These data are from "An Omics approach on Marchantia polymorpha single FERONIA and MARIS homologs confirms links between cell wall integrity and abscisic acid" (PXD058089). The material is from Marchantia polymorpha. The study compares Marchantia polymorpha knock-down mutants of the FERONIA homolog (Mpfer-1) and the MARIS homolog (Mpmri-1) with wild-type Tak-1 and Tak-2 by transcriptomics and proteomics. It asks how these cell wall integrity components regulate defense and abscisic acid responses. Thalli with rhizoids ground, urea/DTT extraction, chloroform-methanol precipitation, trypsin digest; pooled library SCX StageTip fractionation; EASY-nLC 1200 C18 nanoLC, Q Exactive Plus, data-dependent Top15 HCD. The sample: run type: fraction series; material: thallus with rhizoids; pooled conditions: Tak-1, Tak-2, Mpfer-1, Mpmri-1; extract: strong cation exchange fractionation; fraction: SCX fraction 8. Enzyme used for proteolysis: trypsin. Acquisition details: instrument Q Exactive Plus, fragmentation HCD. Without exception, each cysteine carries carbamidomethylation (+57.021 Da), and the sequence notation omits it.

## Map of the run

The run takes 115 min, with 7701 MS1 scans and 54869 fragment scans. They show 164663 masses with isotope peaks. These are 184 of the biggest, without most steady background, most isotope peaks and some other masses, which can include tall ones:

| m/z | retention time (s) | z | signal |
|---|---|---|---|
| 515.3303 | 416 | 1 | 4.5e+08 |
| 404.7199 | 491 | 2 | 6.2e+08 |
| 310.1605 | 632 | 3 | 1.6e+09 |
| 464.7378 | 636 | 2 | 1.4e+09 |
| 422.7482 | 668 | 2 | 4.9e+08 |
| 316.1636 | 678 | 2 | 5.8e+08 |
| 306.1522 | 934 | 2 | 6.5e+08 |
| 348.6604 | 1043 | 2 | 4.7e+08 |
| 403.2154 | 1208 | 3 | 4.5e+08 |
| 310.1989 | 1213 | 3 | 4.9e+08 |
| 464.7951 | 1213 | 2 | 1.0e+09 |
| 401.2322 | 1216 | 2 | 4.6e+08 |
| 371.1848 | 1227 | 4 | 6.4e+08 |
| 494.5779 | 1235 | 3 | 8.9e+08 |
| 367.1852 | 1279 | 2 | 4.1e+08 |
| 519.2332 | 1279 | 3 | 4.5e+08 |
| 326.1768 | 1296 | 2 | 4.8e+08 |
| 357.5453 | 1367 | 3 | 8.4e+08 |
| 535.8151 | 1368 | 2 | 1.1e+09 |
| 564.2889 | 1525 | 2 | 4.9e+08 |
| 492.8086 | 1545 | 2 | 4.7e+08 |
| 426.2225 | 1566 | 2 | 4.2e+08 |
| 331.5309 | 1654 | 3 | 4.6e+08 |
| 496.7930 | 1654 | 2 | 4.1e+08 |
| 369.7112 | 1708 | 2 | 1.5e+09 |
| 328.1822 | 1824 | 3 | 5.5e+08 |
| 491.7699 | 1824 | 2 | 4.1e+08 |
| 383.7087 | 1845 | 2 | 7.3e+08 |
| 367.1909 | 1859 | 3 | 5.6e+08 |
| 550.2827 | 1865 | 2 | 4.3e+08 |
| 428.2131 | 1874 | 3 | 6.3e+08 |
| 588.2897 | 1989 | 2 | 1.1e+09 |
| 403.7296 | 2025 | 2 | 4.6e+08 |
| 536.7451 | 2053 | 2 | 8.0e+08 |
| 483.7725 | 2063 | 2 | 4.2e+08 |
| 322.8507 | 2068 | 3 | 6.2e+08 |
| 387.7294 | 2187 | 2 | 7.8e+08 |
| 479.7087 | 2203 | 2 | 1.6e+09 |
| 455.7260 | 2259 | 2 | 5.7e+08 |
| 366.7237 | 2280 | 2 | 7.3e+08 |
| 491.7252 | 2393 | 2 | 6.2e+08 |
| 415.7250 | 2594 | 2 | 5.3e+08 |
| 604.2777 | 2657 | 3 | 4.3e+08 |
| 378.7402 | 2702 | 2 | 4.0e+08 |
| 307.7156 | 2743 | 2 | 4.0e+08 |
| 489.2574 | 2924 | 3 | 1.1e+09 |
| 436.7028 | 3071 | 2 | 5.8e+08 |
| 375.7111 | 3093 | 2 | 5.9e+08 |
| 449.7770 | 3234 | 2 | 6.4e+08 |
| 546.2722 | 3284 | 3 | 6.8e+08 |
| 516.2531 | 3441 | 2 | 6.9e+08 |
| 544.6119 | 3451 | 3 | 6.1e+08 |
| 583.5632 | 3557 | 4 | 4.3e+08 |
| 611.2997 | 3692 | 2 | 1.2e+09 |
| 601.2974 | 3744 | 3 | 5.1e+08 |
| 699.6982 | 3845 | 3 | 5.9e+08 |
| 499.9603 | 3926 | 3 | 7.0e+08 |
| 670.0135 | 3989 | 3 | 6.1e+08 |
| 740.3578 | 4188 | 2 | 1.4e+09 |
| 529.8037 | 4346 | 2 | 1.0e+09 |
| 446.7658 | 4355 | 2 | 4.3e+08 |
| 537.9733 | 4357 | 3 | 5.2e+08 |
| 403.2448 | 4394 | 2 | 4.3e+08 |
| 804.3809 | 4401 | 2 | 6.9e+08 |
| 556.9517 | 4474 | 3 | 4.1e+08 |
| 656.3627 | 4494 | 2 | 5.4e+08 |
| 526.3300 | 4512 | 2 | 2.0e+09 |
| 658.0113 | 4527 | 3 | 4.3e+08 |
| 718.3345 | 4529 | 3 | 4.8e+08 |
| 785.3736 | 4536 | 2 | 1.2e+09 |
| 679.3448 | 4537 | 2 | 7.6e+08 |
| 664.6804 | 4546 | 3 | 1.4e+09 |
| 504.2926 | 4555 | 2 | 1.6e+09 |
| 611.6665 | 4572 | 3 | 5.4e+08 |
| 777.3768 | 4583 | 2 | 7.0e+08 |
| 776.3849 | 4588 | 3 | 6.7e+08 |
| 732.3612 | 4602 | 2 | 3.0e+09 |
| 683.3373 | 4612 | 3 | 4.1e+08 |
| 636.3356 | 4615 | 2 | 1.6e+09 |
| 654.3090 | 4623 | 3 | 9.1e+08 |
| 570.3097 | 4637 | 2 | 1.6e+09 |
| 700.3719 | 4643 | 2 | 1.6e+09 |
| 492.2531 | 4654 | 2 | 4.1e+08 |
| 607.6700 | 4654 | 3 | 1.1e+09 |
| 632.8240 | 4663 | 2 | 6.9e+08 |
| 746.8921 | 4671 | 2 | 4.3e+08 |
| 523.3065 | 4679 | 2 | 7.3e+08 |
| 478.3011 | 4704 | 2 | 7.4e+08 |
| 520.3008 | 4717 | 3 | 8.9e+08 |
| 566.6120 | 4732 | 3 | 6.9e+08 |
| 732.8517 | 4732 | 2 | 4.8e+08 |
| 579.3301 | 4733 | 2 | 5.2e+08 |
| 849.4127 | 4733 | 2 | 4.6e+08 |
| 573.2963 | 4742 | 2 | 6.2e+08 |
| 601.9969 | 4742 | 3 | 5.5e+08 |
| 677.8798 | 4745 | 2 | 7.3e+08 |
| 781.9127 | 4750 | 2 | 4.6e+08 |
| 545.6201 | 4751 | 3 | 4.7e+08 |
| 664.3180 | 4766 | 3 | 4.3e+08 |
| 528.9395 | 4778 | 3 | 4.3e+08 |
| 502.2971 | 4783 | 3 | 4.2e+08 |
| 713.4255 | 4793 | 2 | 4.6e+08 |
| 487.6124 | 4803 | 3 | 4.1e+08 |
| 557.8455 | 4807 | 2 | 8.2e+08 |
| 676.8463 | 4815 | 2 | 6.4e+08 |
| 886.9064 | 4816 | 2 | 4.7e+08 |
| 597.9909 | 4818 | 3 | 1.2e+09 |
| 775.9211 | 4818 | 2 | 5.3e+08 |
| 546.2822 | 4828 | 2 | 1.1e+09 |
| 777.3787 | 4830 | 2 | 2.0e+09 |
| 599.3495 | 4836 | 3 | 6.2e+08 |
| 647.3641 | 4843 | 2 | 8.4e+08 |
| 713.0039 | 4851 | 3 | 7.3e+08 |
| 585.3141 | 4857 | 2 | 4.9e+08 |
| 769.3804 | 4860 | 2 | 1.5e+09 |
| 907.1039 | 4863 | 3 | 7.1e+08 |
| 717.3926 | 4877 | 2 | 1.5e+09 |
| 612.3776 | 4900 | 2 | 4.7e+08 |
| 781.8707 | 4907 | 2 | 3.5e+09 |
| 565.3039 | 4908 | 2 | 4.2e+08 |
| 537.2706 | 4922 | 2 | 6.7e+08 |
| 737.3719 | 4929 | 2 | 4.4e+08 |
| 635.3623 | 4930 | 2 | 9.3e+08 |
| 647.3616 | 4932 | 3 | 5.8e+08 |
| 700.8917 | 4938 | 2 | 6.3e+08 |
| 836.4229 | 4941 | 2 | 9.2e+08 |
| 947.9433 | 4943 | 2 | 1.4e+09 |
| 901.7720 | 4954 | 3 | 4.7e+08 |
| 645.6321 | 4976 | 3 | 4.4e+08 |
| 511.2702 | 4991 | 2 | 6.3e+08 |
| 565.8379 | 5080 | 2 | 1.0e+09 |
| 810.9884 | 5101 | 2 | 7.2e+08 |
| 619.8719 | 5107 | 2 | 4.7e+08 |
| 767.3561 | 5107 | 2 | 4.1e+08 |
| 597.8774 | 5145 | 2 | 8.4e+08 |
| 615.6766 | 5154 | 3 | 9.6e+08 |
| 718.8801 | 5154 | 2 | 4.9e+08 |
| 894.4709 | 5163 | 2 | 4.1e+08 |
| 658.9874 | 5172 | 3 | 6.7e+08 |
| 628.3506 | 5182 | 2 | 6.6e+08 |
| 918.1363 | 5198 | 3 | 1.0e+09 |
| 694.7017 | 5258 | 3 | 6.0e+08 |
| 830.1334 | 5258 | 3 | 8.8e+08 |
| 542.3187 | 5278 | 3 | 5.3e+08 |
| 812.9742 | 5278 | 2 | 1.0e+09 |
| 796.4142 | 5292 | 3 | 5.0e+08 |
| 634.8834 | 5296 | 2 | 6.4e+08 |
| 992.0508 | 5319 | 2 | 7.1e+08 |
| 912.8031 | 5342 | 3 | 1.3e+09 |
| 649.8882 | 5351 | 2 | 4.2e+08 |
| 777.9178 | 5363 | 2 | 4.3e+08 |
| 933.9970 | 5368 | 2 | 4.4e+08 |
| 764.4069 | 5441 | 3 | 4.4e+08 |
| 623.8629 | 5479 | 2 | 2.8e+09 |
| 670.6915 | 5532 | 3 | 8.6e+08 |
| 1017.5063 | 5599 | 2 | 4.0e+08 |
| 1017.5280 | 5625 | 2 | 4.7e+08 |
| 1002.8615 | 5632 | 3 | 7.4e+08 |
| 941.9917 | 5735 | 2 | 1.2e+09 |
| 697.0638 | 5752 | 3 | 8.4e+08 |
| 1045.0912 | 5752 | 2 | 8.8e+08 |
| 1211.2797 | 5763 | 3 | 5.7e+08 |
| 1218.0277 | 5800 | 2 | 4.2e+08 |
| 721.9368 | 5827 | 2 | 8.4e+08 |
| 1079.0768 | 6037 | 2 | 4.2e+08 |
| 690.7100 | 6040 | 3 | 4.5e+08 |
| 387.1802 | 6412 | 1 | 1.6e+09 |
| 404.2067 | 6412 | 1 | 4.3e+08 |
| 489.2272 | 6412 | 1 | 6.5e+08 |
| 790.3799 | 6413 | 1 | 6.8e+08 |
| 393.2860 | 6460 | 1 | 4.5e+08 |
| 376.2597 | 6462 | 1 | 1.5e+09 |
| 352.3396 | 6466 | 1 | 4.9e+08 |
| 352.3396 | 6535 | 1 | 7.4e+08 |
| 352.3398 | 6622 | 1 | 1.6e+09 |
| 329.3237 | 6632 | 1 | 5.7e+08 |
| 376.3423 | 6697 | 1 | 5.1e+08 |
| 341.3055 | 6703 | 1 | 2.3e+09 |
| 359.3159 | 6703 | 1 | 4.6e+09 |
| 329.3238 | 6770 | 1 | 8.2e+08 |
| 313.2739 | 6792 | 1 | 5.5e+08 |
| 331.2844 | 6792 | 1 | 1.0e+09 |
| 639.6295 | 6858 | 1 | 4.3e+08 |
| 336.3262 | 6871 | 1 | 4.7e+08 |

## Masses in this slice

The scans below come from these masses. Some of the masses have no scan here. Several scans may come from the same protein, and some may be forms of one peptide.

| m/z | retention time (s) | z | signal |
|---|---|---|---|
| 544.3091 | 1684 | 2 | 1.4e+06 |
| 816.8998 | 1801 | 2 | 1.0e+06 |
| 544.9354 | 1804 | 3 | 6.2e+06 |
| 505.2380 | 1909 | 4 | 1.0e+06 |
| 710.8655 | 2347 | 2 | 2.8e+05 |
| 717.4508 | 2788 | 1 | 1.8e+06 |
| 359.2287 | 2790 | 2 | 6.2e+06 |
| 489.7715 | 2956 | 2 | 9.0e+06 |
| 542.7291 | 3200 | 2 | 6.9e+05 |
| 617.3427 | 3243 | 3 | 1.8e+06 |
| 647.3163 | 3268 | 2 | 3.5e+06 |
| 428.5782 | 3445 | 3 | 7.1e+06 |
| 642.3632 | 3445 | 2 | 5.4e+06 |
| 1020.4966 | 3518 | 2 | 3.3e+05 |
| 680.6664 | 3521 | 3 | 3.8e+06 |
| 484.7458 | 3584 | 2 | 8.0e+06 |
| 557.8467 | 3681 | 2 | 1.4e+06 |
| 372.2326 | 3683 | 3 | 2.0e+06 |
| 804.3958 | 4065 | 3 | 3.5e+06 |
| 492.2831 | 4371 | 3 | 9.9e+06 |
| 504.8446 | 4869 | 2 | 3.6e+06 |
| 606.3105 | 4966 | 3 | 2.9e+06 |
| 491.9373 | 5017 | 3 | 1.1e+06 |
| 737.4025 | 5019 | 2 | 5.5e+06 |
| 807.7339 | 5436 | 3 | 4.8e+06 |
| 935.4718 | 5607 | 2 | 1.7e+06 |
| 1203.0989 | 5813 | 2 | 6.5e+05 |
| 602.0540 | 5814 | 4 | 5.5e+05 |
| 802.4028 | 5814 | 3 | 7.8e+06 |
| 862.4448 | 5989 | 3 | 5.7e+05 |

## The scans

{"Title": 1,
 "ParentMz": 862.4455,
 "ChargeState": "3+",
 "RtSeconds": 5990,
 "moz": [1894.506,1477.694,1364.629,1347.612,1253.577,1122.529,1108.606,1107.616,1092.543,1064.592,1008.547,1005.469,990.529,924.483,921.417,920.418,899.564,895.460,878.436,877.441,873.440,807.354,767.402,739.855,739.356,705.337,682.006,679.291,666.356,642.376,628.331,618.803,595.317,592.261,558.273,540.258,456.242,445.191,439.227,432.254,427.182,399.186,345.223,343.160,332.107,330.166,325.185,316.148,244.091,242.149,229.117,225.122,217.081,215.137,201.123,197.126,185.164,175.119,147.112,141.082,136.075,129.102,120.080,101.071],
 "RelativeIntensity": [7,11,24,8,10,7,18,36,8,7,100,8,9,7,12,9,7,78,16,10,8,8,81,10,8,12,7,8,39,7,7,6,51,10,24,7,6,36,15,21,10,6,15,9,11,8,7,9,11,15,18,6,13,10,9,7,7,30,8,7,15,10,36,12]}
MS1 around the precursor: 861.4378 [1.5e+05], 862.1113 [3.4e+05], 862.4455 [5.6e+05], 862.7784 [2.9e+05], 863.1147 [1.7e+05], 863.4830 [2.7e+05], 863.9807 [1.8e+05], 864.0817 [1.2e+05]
Explained peaks: 175.12 (y(1)) | 345.22 (y(3)) | 432.25 (y(4)) | 595.32 (y(5)) | 666.36 (y(6)) | 767.40 (y(7)) | 895.46 (y(8)) | 1008.55 (y(9)) | 1107.62 (y(10)) | 229.12 (b(2)) | 316.15 (b(3)) | 445.19 (b(4)) | 558.27 (b(5)) | 705.34 (b(6)) | 921.42 (b(8)) | 1364.63 (b(12)) | 1477.69 (b(13)) | 877.44 (y(8)-H2O) | 878.44 (y(8)-NH3) | 439.23 (y(8)-H2O^2) | 990.53 (y(9)-H2O) | 427.18 (b(4)-H2O) | 540.26 (b(5)-H2O) | 201.12 (a(2)) | 217.08 (internal-SE) | 242.15 (internal-QL) | 244.09 (internal-DQ) | 330.17 (internal-SEI) | 332.11 (internal-DSE) | 343.16 (internal-VDQ) | 456.24 (internal-VDQL) | 101.07 (immonium Q) | 120.08 (immonium F) | 136.08 (immonium Y)
Peptide candidates: {"IDSEIFTDTVDQLVIQTAYSGLR picked at isotope +1": "99%"}

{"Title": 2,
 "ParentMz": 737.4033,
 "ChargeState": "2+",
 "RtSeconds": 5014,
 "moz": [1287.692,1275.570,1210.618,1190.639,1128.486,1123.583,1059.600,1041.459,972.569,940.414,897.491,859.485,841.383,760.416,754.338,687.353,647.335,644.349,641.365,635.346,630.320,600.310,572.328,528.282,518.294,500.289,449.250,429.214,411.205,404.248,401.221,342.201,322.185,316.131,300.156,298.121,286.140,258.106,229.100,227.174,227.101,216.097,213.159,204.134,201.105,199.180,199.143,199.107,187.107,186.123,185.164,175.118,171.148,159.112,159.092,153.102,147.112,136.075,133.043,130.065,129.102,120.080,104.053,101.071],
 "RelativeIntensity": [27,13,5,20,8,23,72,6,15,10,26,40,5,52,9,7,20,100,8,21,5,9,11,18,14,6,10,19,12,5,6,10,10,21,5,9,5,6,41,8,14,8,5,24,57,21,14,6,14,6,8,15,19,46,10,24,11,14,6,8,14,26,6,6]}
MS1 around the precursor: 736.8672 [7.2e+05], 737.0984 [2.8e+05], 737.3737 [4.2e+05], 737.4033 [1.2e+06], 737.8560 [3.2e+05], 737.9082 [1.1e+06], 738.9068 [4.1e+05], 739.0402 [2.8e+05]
Explained peaks: 147.11 (y(1)) | 204.13 (y(2)) | 404.25 (y(4)) | 518.29 (y(5)) | 647.34 (y(6)) | 760.42 (y(7)) | 859.49 (y(8)) | 972.57 (y(9)) | 1059.60 (y(10)) | 1190.64 (y(11)) | 1287.69 (y(12)) | 644.35 (y(12)^2) | 187.11 (b(2)) | 129.10 (y(1)-H2O) | 186.12 (y(2)-H2O) | 635.35 (y(12)-H2O^2) | 159.11 (a(2)) | 185.16 (internal-LV-CO) | 201.11 (internal-PM-CO) | 213.16 (internal-LV) | 229.10 (internal-PM) | 298.12 (internal-PMS-H2O) | 316.13 (internal-PMS) | 342.20 (internal-VLE) | 429.21 (internal-PMSL) | 528.28 (internal-PMSLV) | 641.37 (internal-PMSLVL) | 104.05 (immonium M)
Peptide candidates: {"SVPMSLVLENSIGK": "99%"}

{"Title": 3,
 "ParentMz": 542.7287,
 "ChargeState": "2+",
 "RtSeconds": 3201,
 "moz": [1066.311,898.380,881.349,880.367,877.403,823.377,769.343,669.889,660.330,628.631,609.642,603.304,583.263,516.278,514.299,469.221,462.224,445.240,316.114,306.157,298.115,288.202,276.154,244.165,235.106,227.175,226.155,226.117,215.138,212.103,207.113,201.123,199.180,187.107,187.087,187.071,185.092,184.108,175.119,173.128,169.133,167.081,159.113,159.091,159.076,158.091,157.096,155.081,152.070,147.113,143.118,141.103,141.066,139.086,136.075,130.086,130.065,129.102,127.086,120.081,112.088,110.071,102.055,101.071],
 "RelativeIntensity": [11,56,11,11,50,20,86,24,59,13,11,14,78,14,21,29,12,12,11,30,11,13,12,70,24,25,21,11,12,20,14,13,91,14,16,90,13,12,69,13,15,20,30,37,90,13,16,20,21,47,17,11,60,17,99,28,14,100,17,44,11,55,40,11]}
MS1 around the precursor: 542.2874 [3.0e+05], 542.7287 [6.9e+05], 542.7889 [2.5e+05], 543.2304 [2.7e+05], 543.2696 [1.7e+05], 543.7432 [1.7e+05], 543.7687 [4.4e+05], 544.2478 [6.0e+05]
Explained peaks: 175.12 (y(1)) | 306.16 (y(2)) | 469.22 (y(3)) | 583.26 (y(4)) | 769.34 (y(5)) | 898.38 (y(6)) | 187.07 (b(2)) | 316.11 (b(3)) | 158.09 (y(1)-NH3) | 880.37 (y(6)-H2O) | 881.35 (y(6)-NH3) | 159.08 (a(2)) | 102.06 (immonium E) | 112.09 (immonium R-NH3) | 136.08 (immonium Y) | 159.09 (immonium W)
Peptide candidates: {"GEEWNYMR": "99%"}

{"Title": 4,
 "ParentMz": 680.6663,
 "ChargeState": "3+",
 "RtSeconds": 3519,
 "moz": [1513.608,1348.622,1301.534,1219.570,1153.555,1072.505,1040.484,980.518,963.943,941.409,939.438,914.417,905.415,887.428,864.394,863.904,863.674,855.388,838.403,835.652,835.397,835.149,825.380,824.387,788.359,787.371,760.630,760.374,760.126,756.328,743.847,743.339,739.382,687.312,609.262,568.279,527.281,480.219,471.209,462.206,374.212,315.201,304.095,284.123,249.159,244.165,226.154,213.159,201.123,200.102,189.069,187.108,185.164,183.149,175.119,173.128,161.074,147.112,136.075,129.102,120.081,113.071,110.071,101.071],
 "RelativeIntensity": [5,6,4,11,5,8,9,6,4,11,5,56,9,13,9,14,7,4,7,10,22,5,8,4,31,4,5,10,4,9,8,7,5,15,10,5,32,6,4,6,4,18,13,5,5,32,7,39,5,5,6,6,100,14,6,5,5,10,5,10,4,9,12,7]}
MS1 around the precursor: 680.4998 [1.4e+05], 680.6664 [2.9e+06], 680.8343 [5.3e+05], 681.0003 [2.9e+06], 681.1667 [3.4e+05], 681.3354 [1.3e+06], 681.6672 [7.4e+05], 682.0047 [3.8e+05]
Explained peaks: 147.11 (y(1)) | 244.17 (y(2)) | 315.20 (y(3)) | 527.28 (y(5)) | 687.31 (y(6)) | 788.36 (y(7)) | 887.43 (y(8)) | 1072.51 (y(10)) | 1219.57 (y(11)) | 1348.62 (y(12)) | 743.34 (y(13)^2) | 863.90 (y(16)^2) | 914.42 (y(17)^2) | 963.94 (y(18)^2) | 213.16 (b(2)) | 1153.56 (b(11)) | 129.10 (y(1)-H2O) | 226.15 (y(2)-H2O) | 855.39 (y(16)-NH3^2) | 905.42 (y(17)-H2O^2) | 568.28 (b(11)-H2O^2) | 185.16 (a(2)) | 173.13 (internal-VT-CO) | 201.12 (internal-VT) | 284.12 (internal-PDA) | 101.07 (immonium Q) | 110.07 (immonium H) | 120.08 (immonium F)
Peptide candidates: {"LVTGPSHEFGQVTCPDAPK": "99%"}

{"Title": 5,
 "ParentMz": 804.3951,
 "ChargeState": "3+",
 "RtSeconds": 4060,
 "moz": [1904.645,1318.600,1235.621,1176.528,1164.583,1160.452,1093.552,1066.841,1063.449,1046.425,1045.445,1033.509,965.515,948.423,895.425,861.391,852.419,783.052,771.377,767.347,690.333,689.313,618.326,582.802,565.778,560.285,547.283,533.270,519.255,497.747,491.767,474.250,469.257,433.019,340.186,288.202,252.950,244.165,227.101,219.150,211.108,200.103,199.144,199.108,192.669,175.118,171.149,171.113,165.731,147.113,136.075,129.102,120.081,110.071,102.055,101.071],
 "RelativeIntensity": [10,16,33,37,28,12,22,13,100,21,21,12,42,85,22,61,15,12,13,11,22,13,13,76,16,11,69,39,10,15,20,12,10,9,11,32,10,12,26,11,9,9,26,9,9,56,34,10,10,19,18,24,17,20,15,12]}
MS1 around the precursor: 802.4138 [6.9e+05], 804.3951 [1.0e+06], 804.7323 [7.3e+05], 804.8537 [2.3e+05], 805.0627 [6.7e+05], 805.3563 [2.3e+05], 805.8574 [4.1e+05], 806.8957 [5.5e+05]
Explained peaks: 175.12 (y(1)) | 288.20 (y(2)) | 690.33 (y(5)) | 861.39 (y(7)) | 948.42 (y(8)) | 1063.45 (y(9)) | 1176.53 (y(10)) | 1318.60 (y(12)) | 199.14 (b(2)) | 852.42 (b(8)) | 965.52 (b(9)) | 1093.55 (b(10)) | 547.28 (b(10)^2) | 1164.58 (b(11)) | 582.80 (b(11)^2) | 1235.62 (b(12)) | 618.33 (b(12)^2) | 1045.45 (y(9)-H2O) | 1046.43 (y(9)-NH3) | 771.38 (y(14)-H2O^2) | 474.25 (b(9)-H2O^2) | 171.15 (a(2)) | 200.10 (internal-QA) | 101.07 (immonium Q) | 110.07 (immonium H)
Peptide candidates: {"VVTQAHDTLQAALDSGNCNQIR": "99%"}

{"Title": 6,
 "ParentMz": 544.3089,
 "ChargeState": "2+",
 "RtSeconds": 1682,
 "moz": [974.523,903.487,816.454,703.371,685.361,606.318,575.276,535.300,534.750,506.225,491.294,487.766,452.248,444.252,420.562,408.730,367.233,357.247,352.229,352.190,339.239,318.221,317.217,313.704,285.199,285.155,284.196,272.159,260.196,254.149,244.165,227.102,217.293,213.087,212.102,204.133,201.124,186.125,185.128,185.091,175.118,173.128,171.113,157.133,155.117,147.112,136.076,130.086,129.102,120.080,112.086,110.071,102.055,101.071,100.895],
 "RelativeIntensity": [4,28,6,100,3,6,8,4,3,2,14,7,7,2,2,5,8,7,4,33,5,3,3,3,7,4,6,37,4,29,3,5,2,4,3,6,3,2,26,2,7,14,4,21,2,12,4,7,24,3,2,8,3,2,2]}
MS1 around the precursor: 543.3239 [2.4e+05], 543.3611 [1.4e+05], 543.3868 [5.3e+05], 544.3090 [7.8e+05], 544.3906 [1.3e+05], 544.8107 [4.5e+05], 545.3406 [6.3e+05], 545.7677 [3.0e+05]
Explained peaks: 175.12 (y(1)) | 903.49 (y(8)) | 452.25 (y(8)^2) | 974.52 (y(9)) | 487.77 (y(9)^2) | 185.13 (b(2)) | 272.16 (b(3)) | 408.73 (b(8)^2) | 254.15 (b(3)-H2O) | 157.13 (a(2)) | 244.17 (a(3)) | 535.30 (prec-H2O^2) | 110.07 (immonium H) | 112.09 (immonium R-NH3)
Peptide candidates: {"LASGPRPHPR": "60%", "LGTRGVDEIK": "10%"}
The fragments do not clearly separate these candidates.

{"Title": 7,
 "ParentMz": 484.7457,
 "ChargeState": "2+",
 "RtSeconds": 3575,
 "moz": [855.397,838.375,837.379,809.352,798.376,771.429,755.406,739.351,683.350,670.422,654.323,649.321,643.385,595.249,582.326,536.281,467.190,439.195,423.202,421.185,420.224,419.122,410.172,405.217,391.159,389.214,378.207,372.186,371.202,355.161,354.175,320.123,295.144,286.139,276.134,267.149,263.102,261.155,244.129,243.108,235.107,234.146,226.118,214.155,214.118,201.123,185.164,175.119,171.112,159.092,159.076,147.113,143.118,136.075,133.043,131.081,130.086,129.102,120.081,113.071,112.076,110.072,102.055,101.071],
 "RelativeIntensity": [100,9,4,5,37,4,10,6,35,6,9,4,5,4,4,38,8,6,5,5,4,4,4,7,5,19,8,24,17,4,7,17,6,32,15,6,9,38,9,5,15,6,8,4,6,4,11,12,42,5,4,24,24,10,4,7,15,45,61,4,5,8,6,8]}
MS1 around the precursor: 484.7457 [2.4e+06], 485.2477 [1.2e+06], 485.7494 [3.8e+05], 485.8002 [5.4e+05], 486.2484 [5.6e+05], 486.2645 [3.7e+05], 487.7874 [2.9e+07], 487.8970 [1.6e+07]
Explained peaks: 147.11 (y(1)) | 261.16 (y(2)) | 389.21 (y(3)) | 536.28 (y(4)) | 683.35 (y(5)) | 798.38 (y(6)) | 855.40 (y(7)) | 171.11 (b(2)) | 286.14 (b(3)) | 129.10 (y(1)-H2O) | 130.09 (y(1)-NH3) | 244.13 (y(2)-NH3) | 371.20 (y(3)-H2O) | 372.19 (y(3)-NH3) | 837.38 (y(7)-H2O) | 838.38 (y(7)-NH3) | 143.12 (a(2)) | 235.11 (internal-DF-CO) | 243.11 (internal-QN) | 263.10 (internal-DF) | 267.15 (internal-FF-CO) | 276.13 (internal-FQ) | 295.14 (internal-FF) | 320.12 (internal-GDF) | 410.17 (internal-DFF) | 423.20 (internal-FFQ) | 467.19 (internal-GDFF) | 101.07 (immonium Q) | 120.08 (immonium F)
Peptide candidates: {"LGDFFQNK": "99%"}

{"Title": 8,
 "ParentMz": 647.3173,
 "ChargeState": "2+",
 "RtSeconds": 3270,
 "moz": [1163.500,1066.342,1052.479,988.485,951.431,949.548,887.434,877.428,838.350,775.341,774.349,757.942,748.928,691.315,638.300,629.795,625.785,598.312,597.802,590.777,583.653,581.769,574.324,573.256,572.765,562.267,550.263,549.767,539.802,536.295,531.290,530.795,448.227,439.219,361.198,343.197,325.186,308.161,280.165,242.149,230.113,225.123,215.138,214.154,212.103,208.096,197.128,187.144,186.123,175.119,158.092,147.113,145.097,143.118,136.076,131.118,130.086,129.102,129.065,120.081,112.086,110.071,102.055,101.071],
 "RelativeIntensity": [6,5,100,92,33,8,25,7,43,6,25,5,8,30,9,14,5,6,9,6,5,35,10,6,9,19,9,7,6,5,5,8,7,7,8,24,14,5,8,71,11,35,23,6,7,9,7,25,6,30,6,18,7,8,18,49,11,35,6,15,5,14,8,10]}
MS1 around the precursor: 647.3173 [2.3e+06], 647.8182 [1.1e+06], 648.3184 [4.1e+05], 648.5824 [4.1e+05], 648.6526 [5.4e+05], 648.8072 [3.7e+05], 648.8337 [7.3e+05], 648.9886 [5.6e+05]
Explained peaks: 175.12 (y(1)) | 361.20 (y(2)) | 448.23 (y(3)) | 562.27 (y(4)) | 691.32 (y(5)) | 838.35 (y(6)) | 951.43 (y(7)) | 1052.48 (y(8)) | 590.78 (y(9)^2) | 242.15 (b(2)) | 343.20 (b(3)) | 158.09 (y(1)-NH3) | 774.35 (y(6)-CH4SO) | 887.43 (y(7)-CH4SO) | 988.49 (y(8)-CH4SO) | 581.77 (y(9)-H2O^2) | 225.12 (b(2)-NH3) | 325.19 (b(3)-H2O) | 214.15 (a(2)) | 187.14 (internal-TL-CO) | 197.13 (internal-TL-H2O) | 212.10 (internal-QT-H2O) | 215.14 (internal-TL) | 230.11 (internal-QT) | 101.07 (immonium Q) | 102.06 (immonium E) | 112.09 (immonium R-NH3)
Peptide candidates: {"IQTLM(+15.99)ENSWR": "99%"}

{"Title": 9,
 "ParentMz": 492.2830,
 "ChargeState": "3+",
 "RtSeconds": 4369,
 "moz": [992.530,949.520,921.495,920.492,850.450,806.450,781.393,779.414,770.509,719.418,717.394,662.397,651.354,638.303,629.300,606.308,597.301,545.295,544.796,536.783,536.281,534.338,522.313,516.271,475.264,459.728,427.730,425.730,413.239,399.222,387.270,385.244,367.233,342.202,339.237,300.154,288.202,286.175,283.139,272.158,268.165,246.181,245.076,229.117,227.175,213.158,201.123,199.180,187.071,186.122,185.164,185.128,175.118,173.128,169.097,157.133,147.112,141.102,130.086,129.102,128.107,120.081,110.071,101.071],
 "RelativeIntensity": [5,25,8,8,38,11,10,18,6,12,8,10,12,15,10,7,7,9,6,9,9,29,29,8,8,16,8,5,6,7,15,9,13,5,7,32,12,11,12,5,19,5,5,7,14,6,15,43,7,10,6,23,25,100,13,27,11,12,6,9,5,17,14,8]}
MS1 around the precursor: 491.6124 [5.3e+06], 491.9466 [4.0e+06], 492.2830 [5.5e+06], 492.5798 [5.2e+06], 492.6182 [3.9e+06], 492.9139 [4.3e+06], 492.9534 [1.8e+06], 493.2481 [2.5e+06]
Explained peaks: 175.12 (y(1)) | 522.31 (y(4)) | 651.35 (y(5)) | 779.41 (y(6)) | 850.45 (y(7)) | 425.73 (y(7)^2) | 949.52 (y(8)) | 475.26 (y(8)^2) | 227.18 (b(2)) | 342.20 (b(3)) | 413.24 (b(4)) | 199.18 (a(2)) | 385.24 (a(4)) | 300.15 (internal-LDA) | 399.22 (internal-DAIV) | 101.07 (immonium Q) | 110.07 (immonium H)
Peptide candidates: {"ILDAIVAQEPLHR": "99%"}

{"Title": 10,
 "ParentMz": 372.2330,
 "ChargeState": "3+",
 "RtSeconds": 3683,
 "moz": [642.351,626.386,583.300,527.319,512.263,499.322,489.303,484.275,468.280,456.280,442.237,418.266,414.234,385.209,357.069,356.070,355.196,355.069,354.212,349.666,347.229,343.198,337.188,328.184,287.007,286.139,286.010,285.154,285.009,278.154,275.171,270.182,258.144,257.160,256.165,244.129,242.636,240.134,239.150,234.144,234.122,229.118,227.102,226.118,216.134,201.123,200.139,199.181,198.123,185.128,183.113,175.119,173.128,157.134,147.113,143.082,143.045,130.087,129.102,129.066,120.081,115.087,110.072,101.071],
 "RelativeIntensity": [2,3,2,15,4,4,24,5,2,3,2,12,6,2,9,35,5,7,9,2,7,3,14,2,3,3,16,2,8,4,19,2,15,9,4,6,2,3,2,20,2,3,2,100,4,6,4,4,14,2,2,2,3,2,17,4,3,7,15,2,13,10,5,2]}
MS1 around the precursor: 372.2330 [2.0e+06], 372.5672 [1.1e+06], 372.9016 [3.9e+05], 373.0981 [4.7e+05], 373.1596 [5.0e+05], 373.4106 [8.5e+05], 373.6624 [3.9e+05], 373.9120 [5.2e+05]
Explained peaks: 147.11 (y(1)) | 234.14 (y(2)) | 347.23 (y(3)) | 418.27 (y(4)) | 489.30 (y(5)) | 200.14 (b(2)) | 414.23 (b(4)) | 527.32 (b(5)) | 626.39 (b(6)) | 129.10 (y(1)-H2O) | 130.09 (y(1)-NH3) | 216.13 (y(2)-H2O) | 201.12 (y(4)-NH3^2) | 183.11 (b(2)-NH3) | 499.32 (a(5)) | 256.17 (internal-AAL) | 328.18 (internal-VDL) | 343.20 (internal-KVD) | 456.28 (internal-KVDL)
Peptide candidates: {"AKVDLVAALSK": "99%"}

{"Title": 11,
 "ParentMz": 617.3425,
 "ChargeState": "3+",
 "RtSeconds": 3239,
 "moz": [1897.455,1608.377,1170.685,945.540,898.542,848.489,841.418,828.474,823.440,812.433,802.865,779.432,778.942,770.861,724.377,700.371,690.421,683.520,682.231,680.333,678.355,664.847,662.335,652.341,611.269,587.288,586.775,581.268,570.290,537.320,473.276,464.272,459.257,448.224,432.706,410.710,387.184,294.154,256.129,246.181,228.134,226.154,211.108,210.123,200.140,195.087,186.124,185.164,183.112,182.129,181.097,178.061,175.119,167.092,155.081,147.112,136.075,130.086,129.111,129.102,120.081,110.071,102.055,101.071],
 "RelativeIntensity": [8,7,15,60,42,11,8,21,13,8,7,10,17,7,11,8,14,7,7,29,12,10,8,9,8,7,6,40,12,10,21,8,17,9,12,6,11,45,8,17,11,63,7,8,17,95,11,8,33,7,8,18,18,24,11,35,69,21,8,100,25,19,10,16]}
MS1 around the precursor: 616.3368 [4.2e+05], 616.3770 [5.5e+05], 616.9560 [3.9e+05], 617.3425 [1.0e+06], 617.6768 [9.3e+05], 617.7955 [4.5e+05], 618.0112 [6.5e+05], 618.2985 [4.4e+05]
Explained peaks: 147.11 (y(1)) | 246.18 (y(2)) | 690.42 (y(6)) | 848.49 (y(8)) | 945.54 (y(9)) | 473.28 (y(9)^2) | 537.32 (y(10)^2) | 1170.69 (y(11)) | 778.94 (y(15)^2) | 828.47 (y(16)^2) | 195.09 (b(2)) | 294.15 (b(3)) | 581.27 (b(6)) | 680.33 (b(7)) | 664.85 (b(14)^2) | 129.10 (y(1)-H2O) | 130.09 (y(1)-NH3) | 464.27 (y(9)-H2O^2) | 448.22 (b(5)-H2O) | 662.34 (b(7)-H2O) | 167.09 (a(2)) | 652.34 (a(7)) | 155.08 (internal-PG) | 226.15 (internal-PK) | 256.13 (internal-PGT) | 387.18 (internal-VTAD) | 110.07 (immonium H) | 136.08 (immonium Y)
Peptide candidates: {"GHVTADVPKPGTPAYIVK": "99%"}

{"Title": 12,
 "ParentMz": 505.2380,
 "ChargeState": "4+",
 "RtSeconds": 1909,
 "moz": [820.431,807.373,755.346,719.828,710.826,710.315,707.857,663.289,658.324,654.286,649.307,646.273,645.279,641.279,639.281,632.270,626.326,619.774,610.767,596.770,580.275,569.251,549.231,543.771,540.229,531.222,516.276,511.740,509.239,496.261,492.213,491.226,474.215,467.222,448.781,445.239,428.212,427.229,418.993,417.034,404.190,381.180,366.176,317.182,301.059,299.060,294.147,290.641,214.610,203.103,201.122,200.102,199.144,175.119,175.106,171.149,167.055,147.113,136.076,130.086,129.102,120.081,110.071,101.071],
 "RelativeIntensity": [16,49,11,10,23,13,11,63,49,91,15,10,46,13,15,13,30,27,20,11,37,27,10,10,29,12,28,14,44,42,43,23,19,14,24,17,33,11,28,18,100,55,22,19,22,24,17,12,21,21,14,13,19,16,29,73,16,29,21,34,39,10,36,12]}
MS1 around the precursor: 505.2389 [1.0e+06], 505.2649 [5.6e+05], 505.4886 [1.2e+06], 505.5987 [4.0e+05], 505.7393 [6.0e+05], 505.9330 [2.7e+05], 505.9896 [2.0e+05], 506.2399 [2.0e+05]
Explained peaks: 147.11 (y(1)) | 294.15 (y(2)) | 381.18 (y(3)) | 509.24 (y(4)) | 580.28 (y(5)) | 290.64 (y(5)^2) | 366.18 (b(3)) | 467.22 (b(4)) | 511.74 (b(9)^2) | 569.25 (b(10)^2) | 619.77 (b(11)^2) | 663.29 (b(12)^2) | 719.83 (b(13)^2) | 755.35 (b(14)^2) | 129.10 (y(1)-H2O) | 130.09 (y(1)-NH3) | 317.18 (y(3)-CH4SO) | 445.24 (y(4)-CH4SO) | 491.23 (y(4)-H2O) | 492.21 (y(4)-NH3) | 516.28 (y(5)-CH4SO) | 610.77 (b(11)-H2O^2) | 654.29 (b(12)-H2O^2) | 710.83 (b(13)-H2O^2) | 201.12 (a(2)) | 200.10 (internal-AQ) | 531.22 (internal-EHTY) | 101.07 (immonium Q) | 110.07 (immonium H) | 136.08 (immonium Y)
Peptide candidates: {"VEHTYTGPHDTSLAQSM(+15.99)K": "99%"}

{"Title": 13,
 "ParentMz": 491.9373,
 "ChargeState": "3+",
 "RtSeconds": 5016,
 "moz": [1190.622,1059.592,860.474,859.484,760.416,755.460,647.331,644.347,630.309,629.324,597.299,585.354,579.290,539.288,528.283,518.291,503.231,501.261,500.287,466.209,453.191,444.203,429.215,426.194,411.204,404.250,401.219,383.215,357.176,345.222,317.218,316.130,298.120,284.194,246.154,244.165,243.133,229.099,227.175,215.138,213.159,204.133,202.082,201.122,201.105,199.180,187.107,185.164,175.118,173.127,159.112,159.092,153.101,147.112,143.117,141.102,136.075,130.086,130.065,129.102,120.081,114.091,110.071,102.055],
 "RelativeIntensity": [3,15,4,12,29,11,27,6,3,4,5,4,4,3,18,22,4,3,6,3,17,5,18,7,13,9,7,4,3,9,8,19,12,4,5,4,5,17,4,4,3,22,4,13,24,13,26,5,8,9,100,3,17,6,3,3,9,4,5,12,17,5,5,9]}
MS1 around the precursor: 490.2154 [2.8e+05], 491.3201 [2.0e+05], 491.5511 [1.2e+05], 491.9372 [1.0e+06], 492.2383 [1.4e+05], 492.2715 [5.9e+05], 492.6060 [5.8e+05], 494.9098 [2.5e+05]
The same neutral mass as scan 2, at another charge and at about the same time. Shared peaks include that scan's y(2), y(4), y(5), y(6), y(7), y(8), y(10) and y(12)^2.
Explained peaks: 147.11 (y(1)) | 204.13 (y(2)) | 317.22 (y(3)) | 159.11 (y(3)^2) | 404.25 (y(4)) | 518.29 (y(5)) | 647.33 (y(6)) | 760.42 (y(7)) | 859.48 (y(8)) | 1059.59 (y(10)) | 644.35 (y(12)^2) | 187.11 (b(2)) | 129.10 (y(1)-H2O) | 130.09 (y(1)-NH3) | 501.26 (y(5)-NH3) | 629.32 (y(6)-H2O) | 630.31 (y(6)-NH3) | 597.30 (b(6)-H2O) | 173.13 (internal-SL-CO) | 185.16 (internal-LV-CO) | 201.11 (internal-PM-CO) | 201.12 (internal-SL) | 202.08 (internal-NS) | 213.16 (internal-LV) | 215.14 (internal-LE-CO) | 229.10 (internal-PM) | 243.13 (internal-LE) | 298.12 (internal-PMS-H2O) | 316.13 (internal-PMS) | 357.18 (internal-LEN) | 429.22 (internal-PMSL) | 444.20 (internal-LENS) | 528.28 (internal-PMSLV) | 102.06 (immonium E)
Peptide candidates: {"SVPMSLVLENSIGK": "99%"}

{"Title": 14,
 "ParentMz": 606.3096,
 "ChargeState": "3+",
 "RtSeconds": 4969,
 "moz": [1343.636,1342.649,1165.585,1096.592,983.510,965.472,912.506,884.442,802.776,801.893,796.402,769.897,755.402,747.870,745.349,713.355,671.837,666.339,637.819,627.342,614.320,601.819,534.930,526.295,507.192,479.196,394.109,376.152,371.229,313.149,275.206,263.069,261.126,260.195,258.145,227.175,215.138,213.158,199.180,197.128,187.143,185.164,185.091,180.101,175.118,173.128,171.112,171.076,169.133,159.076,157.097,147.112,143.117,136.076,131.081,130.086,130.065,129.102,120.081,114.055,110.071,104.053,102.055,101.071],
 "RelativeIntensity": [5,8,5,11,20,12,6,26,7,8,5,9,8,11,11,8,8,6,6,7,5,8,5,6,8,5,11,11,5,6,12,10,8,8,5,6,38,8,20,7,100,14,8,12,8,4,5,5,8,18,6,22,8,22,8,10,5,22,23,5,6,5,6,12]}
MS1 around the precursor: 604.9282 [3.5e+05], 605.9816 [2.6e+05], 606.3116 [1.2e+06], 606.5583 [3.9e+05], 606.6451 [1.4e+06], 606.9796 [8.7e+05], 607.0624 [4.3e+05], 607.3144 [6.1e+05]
Explained peaks: 147.11 (y(1)) | 260.20 (y(2)) | 526.30 (y(4)) | 627.34 (y(5)) | 755.40 (y(6)) | 884.44 (y(7)) | 983.51 (y(8)) | 1096.59 (y(9)) | 614.32 (y(10)^2) | 1342.65 (y(11)) | 671.84 (y(11)^2) | 745.35 (y(12)^2) | 801.89 (y(13)^2) | 534.93 (y(13)^3) | 215.14 (b(2)) | 129.10 (y(1)-H2O) | 130.09 (y(1)-NH3) | 371.23 (y(3)-H2O) | 713.36 (y(12)-CH4SO^2) | 769.90 (y(13)-CH4SO^2) | 197.13 (b(2)-H2O) | 187.14 (a(2)) | 185.16 (internal-LV-CO) | 199.18 (internal-LI-CO) | 213.16 (internal-LV) | 227.18 (internal-LI) | 261.13 (internal-IM(+15.99)) | 263.07 (internal-M(+15.99)D) | 376.15 (internal-IM(+15.99)D) | 394.11 (internal-M(+15.99)DM) | 507.19 (internal-IM(+15.99)DM) | 101.07 (immonium Q) | 102.06 (immonium E) | 104.05 (immonium M) | 110.07 (immonium H)
Peptide candidates: {"TLIM(+15.99)DMLVEQTHEIK": "98%"}

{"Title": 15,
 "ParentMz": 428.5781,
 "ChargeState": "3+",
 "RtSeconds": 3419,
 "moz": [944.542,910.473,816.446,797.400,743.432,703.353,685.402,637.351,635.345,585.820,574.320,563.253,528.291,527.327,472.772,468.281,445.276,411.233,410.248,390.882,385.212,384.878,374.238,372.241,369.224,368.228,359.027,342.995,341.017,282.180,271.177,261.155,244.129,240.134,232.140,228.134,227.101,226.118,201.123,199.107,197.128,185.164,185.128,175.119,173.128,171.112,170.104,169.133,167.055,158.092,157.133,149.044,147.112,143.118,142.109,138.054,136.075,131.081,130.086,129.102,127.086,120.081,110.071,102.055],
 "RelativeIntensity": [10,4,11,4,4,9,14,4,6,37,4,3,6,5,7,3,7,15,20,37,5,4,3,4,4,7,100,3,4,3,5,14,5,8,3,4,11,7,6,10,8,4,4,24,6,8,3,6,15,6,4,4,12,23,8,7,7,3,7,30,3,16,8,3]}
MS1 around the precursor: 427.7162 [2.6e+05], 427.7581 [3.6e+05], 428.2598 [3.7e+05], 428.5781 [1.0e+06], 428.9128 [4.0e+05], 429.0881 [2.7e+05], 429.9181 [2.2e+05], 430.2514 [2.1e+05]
Explained peaks: 147.11 (y(1)) | 261.16 (y(2)) | 131.08 (y(2)^2) | 374.24 (y(3)) | 445.28 (y(4)) | 574.32 (y(5)) | 703.35 (y(6)) | 816.45 (y(7)) | 944.54 (y(8)) | 472.77 (y(8)^2) | 585.82 (y(10)^2) | 390.88 (y(10)^3) | 468.28 (b(4)) | 129.10 (y(1)-H2O) | 130.09 (y(1)-NH3) | 244.13 (y(2)-NH3) | 528.29 (y(9)-H2O^2) | 282.18 (b(5)-H2O^2) | 102.06 (immonium E)
Peptide candidates: {"LPEKLEEALNK": "99%"}

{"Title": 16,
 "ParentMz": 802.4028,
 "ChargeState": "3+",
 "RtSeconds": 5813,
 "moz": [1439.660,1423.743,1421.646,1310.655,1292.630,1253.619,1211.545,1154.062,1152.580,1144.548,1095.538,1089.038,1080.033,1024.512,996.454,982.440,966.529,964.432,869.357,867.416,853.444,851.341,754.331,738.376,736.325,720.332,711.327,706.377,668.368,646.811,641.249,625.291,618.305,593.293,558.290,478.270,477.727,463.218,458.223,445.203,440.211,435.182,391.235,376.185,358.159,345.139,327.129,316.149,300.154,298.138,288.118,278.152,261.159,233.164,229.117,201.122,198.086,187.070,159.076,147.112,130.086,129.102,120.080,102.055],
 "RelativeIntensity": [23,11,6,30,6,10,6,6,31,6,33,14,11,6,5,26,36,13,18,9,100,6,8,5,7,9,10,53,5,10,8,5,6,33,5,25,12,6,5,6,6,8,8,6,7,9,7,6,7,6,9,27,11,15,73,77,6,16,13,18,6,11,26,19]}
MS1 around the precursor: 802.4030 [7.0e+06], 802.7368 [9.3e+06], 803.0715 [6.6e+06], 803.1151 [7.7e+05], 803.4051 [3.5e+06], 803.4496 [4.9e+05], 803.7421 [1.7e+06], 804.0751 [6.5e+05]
Explained peaks: 147.11 (y(1)) | 278.15 (y(2)) | 391.24 (y(3)) | 478.27 (y(4)) | 593.29 (y(5)) | 706.38 (y(6)) | 853.44 (y(7)) | 966.53 (y(8)) | 1152.58 (y(10)) | 1310.66 (y(12)) | 1423.74 (y(13)) | 1024.51 (y(19)^2) | 1089.04 (y(20)^2) | 229.12 (b(2)) | 358.16 (b(3)) | 869.36 (b(8)) | 435.18 (b(8)^2) | 982.44 (b(9)) | 1095.54 (b(10)) | 1439.66 (b(14)) | 720.33 (b(14)^2) | 129.10 (y(1)-H2O) | 130.09 (y(1)-NH3) | 1080.03 (y(20)-H2O^2) | 1144.55 (y(21)-H2O^2) | 851.34 (b(8)-H2O) | 964.43 (b(9)-H2O) | 646.81 (b(13)-H2O^2) | 1421.65 (b(14)-H2O) | 711.33 (b(14)-H2O^2) | 201.12 (a(2)) | 159.08 (internal-GT) | 187.07 (internal-GE) | 233.16 (internal-IF-CO) | 261.16 (internal-IF) | 288.12 (internal-TGE) | 298.14 (internal-LDS-H2O) | 300.15 (internal-GEI) | 316.15 (internal-LDS) | 345.14 (internal-GTGE) | 376.19 (internal-FLD) | 463.22 (internal-FLDS) | 102.06 (immonium E) | 120.08 (immonium F)
Peptide candidates: {"VEESGEHTILGTGEIFLDSIMK": "99%"}

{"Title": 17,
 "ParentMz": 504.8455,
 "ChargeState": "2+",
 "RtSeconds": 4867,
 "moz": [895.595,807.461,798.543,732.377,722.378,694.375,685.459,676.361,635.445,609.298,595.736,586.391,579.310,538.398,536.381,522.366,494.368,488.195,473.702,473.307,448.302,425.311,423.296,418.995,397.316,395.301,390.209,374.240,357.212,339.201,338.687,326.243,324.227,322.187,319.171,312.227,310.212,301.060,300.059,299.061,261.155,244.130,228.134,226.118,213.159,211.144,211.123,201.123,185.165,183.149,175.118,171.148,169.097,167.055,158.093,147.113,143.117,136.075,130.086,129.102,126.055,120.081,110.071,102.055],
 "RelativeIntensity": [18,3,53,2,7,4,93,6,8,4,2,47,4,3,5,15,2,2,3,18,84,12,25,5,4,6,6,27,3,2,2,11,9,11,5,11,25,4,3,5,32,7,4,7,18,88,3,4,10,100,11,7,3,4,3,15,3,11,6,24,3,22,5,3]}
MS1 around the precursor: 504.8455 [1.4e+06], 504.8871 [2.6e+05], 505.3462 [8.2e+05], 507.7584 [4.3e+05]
Explained peaks: 147.11 (y(1)) | 261.16 (y(2)) | 374.24 (y(3)) | 473.31 (y(4)) | 586.39 (y(5)) | 685.46 (y(6)) | 798.54 (y(7)) | 895.60 (y(8)) | 448.30 (y(8)^2) | 211.14 (b(2)) | 324.23 (b(3)) | 423.30 (b(4)) | 536.38 (b(5)) | 635.45 (b(6)) | 129.10 (y(1)-H2O) | 130.09 (y(1)-NH3) | 244.13 (y(2)-NH3) | 357.21 (y(3)-NH3) | 183.15 (a(2)) | 395.30 (a(4)) | 185.17 (internal-IV-CO) | 213.16 (internal-IV) | 228.13 (internal-IN) | 310.21 (internal-PIV) | 312.23 (internal-VLV) | 326.24 (internal-IVL) | 425.31 (internal-IVLV) | 522.37 (internal-PIVLV)
Peptide candidates: {"LPIVLVINK": "99%"}

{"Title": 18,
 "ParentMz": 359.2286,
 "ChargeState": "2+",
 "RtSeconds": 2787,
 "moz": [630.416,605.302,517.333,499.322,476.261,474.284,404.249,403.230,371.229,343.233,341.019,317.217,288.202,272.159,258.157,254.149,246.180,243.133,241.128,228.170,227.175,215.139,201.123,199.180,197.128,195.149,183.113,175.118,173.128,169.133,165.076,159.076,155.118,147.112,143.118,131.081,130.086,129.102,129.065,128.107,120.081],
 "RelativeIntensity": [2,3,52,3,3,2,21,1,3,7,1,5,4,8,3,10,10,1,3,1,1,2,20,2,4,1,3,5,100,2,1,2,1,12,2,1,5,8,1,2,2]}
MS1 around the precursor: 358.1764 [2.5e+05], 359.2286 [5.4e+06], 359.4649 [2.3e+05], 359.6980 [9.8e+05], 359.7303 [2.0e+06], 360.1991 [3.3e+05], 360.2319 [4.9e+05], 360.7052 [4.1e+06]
Explained peaks: 147.11 (y(1)) | 246.18 (y(2)) | 317.22 (y(3)) | 404.25 (y(4)) | 517.33 (y(5)) | 630.42 (y(6)) | 201.12 (b(2)) | 129.10 (y(1)-H2O) | 130.09 (y(1)-NH3) | 228.17 (y(2)-H2O) | 499.32 (y(5)-H2O) | 183.11 (b(2)-H2O) | 173.13 (a(2)) | 131.08 (internal-SA-CO) | 159.08 (internal-SA) | 199.18 (internal-LL-CO) | 227.18 (internal-LL) | 254.15 (internal-LSA-H2O) | 272.16 (internal-LSA) | 371.23 (internal-LSAV)
Peptide candidates: {"SLLSAVK": "99%"}

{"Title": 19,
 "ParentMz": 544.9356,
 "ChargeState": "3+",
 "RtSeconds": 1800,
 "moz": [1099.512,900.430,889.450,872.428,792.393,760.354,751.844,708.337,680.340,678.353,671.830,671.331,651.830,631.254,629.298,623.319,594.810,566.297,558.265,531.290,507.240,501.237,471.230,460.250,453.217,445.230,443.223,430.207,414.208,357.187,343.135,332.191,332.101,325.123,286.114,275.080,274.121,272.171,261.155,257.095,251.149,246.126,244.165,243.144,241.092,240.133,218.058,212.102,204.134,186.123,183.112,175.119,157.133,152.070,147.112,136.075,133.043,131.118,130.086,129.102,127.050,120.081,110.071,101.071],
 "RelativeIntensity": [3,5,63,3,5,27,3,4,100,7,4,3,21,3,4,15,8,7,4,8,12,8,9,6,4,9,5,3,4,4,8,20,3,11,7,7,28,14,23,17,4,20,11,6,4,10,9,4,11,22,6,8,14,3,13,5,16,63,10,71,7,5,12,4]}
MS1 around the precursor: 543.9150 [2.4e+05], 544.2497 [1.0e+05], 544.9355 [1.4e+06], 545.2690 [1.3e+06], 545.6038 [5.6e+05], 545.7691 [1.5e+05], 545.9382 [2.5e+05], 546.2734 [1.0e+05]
Explained peaks: 147.11 (y(1)) | 204.13 (y(2)) | 261.16 (y(3)) | 332.19 (y(4)) | 460.25 (y(5)) | 531.29 (y(6)) | 678.35 (y(7)) | 792.39 (y(8)) | 889.45 (y(9)) | 445.23 (y(9)^2) | 566.30 (y(12)^2) | 594.81 (y(13)^2) | 623.32 (y(14)^2) | 651.83 (y(15)^2) | 680.34 (y(16)^2) | 760.35 (y(17)^2) | 507.24 (y(17)^3) | 274.12 (b(2)) | 129.10 (y(1)-H2O) | 130.09 (y(1)-NH3) | 186.12 (y(2)-H2O) | 243.14 (y(3)-H2O) | 443.22 (y(5)-NH3) | 872.43 (y(9)-NH3) | 671.83 (y(16)-NH3^2) | 751.84 (y(17)-NH3^2) | 246.13 (a(2)) | 212.10 (internal-PN) | 218.06 (internal-CG) | 275.08 (internal-CGG) | 332.10 (internal-CGGG) | 430.21 (internal-PNFA) | 558.27 (internal-PNFAQ) | 629.30 (internal-PNFAQA) | 101.07 (immonium Q) | 120.08 (immonium F) | 133.04 (immonium C(cam))
Peptide candidates: {"LCGGGGGGKPNFAQAGGK": "99%"}

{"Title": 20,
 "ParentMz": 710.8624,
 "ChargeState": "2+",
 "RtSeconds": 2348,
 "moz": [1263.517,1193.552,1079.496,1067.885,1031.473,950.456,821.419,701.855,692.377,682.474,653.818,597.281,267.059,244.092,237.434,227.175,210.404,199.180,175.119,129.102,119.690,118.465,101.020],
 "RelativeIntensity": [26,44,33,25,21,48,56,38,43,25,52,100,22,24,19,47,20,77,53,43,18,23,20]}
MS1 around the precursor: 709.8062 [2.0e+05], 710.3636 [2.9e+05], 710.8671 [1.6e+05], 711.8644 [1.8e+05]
Explained peaks: none made
Peptide candidates: no confident match

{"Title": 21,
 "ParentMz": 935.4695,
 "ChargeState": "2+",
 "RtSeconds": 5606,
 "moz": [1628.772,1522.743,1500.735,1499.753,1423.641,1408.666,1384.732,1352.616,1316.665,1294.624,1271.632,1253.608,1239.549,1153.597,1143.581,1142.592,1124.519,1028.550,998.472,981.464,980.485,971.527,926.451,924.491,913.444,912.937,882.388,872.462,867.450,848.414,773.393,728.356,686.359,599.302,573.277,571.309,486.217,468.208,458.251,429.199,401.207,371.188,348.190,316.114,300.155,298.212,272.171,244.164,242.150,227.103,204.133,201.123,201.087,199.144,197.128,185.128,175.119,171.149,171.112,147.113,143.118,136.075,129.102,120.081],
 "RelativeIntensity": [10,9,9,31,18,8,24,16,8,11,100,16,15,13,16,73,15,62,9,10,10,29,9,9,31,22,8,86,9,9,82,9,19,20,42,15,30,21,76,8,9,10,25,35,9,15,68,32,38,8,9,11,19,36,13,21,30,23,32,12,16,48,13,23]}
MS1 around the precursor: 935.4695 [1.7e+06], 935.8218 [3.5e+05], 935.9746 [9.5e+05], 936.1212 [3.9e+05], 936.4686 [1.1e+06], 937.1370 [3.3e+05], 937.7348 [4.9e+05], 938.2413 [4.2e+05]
Explained peaks: 175.12 (y(1)) | 272.17 (y(2)) | 458.25 (y(3)) | 573.28 (y(4)) | 686.36 (y(5)) | 773.39 (y(6)) | 872.46 (y(7)) | 971.53 (y(8)) | 1028.55 (y(9)) | 1142.59 (y(10)) | 1271.63 (y(11)) | 1384.73 (y(12)) | 1499.75 (y(13)) | 1628.77 (y(14)) | 171.11 (b(2)) | 242.15 (b(3)) | 371.19 (b(4)) | 486.22 (b(5)) | 599.30 (b(6)) | 998.47 (b(10)) | 468.21 (b(5)-H2O) | 882.39 (b(9)-NH3) | 143.12 (a(2)) | 571.31 (a(6)) | 171.15 (internal-VV-CO) | 185.13 (internal-LA) | 199.14 (internal-VV) | 201.09 (internal-AE) | 201.12 (internal-SI) | 316.11 (internal-AED) | 429.20 (internal-LAED)
Peptide candidates: {"GLAEDIENGVVSIDWPR": "99%"}

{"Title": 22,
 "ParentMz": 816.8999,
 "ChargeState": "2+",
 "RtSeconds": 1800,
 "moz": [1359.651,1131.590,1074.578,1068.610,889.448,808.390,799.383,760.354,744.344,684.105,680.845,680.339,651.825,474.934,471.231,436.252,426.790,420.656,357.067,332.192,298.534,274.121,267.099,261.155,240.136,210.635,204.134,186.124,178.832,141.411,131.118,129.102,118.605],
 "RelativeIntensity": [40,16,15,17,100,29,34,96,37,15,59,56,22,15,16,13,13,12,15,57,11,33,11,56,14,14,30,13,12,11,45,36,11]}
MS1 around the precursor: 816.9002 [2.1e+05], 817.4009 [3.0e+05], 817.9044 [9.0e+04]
The same neutral mass as scan 19, at another charge and at about the same time. Recurring here: that scan's b(2), y(2), y(3), y(4), y(9), y(15)^2, y(16)^2 and y(17)^2.
Explained peaks: 204.13 (y(2)) | 261.16 (y(3)) | 332.19 (y(4)) | 889.45 (y(9)) | 1074.58 (y(11)) | 1131.59 (y(12)) | 651.83 (y(15)^2) | 680.34 (y(16)^2) | 760.35 (y(17)^2) | 274.12 (b(2)) | 744.34 (b(9)) | 129.10 (y(1)-H2O) | 186.12 (y(2)-H2O) | 808.39 (prec-NH3^2) | 680.85 (y(16)^2 iso1)
Peptide candidates: {"LCGGGGGGKPNFAQAGGK": "99%"}

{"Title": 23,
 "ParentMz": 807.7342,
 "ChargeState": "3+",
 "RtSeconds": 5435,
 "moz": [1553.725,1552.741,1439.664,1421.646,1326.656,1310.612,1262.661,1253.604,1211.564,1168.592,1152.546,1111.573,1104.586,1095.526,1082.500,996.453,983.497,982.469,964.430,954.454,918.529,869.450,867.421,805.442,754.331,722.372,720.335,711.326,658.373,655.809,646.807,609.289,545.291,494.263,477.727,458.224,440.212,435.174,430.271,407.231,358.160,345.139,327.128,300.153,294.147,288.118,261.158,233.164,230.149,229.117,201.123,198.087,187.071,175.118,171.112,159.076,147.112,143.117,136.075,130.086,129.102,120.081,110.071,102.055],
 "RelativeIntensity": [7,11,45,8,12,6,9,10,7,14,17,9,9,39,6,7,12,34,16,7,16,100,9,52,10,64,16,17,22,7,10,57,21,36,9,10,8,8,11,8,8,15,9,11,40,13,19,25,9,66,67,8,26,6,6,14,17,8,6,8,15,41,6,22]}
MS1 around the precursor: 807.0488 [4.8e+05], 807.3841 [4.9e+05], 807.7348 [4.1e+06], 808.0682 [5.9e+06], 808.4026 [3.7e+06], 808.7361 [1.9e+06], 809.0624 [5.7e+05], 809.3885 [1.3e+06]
Against scan 16, the neutral mass is about 15.99 Da heavier. Recurring here: that scan's b(2), b(3), b(10), b(14), b(14)^2 and y(1). Moved by the same mass: that scan's y(2) to 294.15, y(3) to 407.23, y(4) to 494.26, y(5) to 609.29, y(6) to 722.37.
Explained peaks: 147.11 (y(1)) | 294.15 (y(2)) | 407.23 (y(3)) | 494.26 (y(4)) | 609.29 (y(5)) | 722.37 (y(6)) | 869.45 (y(7)) | 1111.57 (y(9)) | 1168.59 (y(10)) | 1326.66 (y(12)) | 229.12 (b(2)) | 358.16 (b(3)) | 1095.53 (b(10)) | 1152.55 (b(11)) | 1253.60 (b(12)) | 1310.61 (b(13)) | 655.81 (b(13)^2) | 1439.66 (b(14)) | 720.34 (b(14)^2) | 1552.74 (b(15)) | 129.10 (y(1)-H2O) | 130.09 (y(1)-NH3) | 230.15 (y(2)-CH4SO) | 545.29 (y(5)-CH4SO) | 658.37 (y(6)-CH4SO) | 805.44 (y(7)-CH4SO) | 918.53 (y(8)-CH4SO) | 1104.59 (y(10)-CH4SO) | 1262.66 (y(12)-CH4SO) | 964.43 (b(9)-H2O) | 646.81 (b(13)-H2O^2) | 1421.65 (b(14)-H2O) | 711.33 (b(14)-H2O^2) | 201.12 (a(2)) | 143.12 (internal-LG-CO) | 159.08 (internal-GT) | 171.11 (internal-LG) | 187.07 (internal-GE) | 233.16 (internal-IF-CO) | 261.16 (internal-IF) | 288.12 (internal-TGE) | 300.15 (internal-GEI) | 345.14 (internal-GTGE) | 102.06 (immonium E) | 110.07 (immonium H) | 120.08 (immonium F)
Peptide candidates: {"VEESGEHTILGTGEIFLDSIM(+15.99)K": "99%"}

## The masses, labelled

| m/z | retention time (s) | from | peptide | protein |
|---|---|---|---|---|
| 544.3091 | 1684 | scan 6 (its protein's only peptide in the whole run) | LASGPRPHPR (uncertain) | Uncharacterized protein (A0A2R6W4L3), if the peptide is right (rests on one peptide) |
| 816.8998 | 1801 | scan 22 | LCGGGGGGKPNFAQAGGK | Probable alanine--tRNA ligase, chloroplastic (A0A176WPA5) |
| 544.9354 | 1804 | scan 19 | LCGGGGGGKPNFAQAGGK | Probable alanine--tRNA ligase, chloroplastic (A0A176WPA5) |
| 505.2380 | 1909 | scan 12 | VEHTYTGPHDTSLAQSM(+15.99)K | SNU114 homolog (A0A2R6XMT2) |
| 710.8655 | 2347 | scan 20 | not assigned | - |
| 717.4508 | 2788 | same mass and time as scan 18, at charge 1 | SLLSAVK | SNU114 homolog (A0A2R6XMT2) |
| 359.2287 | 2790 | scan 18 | SLLSAVK | SNU114 homolog (A0A2R6XMT2) |
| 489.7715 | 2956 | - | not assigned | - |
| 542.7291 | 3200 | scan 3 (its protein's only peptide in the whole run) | GEEWNYMR | Uncharacterized protein (A0AAF6BKH4) (rests on one peptide) |
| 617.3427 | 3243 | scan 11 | GHVTADVPKPGTPAYIVK | SNU114 homolog (A0A2R6XMT2) |
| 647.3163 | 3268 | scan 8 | IQTLM(+15.99)ENSWR | Nuclear cap-binding protein subunit 1 (A0A176VS48) |
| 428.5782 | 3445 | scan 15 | LPEKLEEALNK | Probable alanine--tRNA ligase, chloroplastic (A0A176WPA5) |
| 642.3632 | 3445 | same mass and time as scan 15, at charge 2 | LPEKLEEALNK | Probable alanine--tRNA ligase, chloroplastic (A0A176WPA5) |
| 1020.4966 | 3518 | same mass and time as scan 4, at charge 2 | LVTGPSHEFGQVTCPDAPK | Nuclear cap-binding protein subunit 1 (A0A176VS48) |
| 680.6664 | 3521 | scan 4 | LVTGPSHEFGQVTCPDAPK | Nuclear cap-binding protein subunit 1 (A0A176VS48) |
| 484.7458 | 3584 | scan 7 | LGDFFQNK | SNU114 homolog (A0A2R6XMT2) |
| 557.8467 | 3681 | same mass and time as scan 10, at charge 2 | AKVDLVAALSK | Probable alanine--tRNA ligase, chloroplastic (A0A176WPA5) |
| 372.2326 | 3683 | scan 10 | AKVDLVAALSK | Probable alanine--tRNA ligase, chloroplastic (A0A176WPA5) |
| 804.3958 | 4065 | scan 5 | VVTQAHDTLQAALDSGNCNQIR | Nuclear cap-binding protein subunit 1 (A0A176VS48) |
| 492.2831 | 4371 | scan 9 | ILDAIVAQEPLHR | SNU114 homolog (A0A2R6XMT2) |
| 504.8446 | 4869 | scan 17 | LPIVLVINK | SNU114 homolog (A0A2R6XMT2) |
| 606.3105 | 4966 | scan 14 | TLIM(+15.99)DMLVEQTHEIK | SNU114 homolog (A0A2R6XMT2) |
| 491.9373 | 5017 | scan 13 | SVPMSLVLENSIGK | SNU114 homolog (A0A2R6XMT2) |
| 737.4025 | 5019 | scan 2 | SVPMSLVLENSIGK | SNU114 homolog (A0A2R6XMT2) |
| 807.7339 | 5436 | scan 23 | VEESGEHTILGTGEIFLDSIM(+15.99)K | SNU114 homolog (A0A2R6XMT2) |
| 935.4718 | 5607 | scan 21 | GLAEDIENGVVSIDWPR | SNU114 homolog (A0A2R6XMT2) |
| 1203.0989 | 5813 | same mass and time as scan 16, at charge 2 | VEESGEHTILGTGEIFLDSIMK | SNU114 homolog (A0A2R6XMT2) |
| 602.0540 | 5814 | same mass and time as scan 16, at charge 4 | VEESGEHTILGTGEIFLDSIMK | SNU114 homolog (A0A2R6XMT2) |
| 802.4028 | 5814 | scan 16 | VEESGEHTILGTGEIFLDSIMK | SNU114 homolog (A0A2R6XMT2) |
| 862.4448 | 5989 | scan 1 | IDSEIFTDTVDQLVIQTAYSGLR picked at isotope +1 | Nuclear cap-binding protein subunit 1 (A0A176VS48) |

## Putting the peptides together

- Scans 1, 4, 5 and 8: 4 peptides of Nuclear cap-binding protein subunit 1 (AXG93_620s1100, A0A176VS48). These scans cover residues 83-104, 227-236, 251-269 and 851-873 of its 876 residues.
- Scans 2, 7, 9, 11, 12, 13, 14, 16, 17, 18, 21 and 23: 10 peptides of SNU114 homolog (MARPO_0008s0107, A0A2R6XMT2). These scans cover residues 156-170, 198-211, 266-274, 467-484, 639-660, 713-729, 732-739, 775-781, 809-821 and 873-890 of its 990 residues.
- Scans 10, 15, 19 and 22: 3 peptides of Probable alanine--tRNA ligase, chloroplastic (AXG93_1864s1150, A0A176WPA5). These scans cover residues 943-982 of its 984 residues.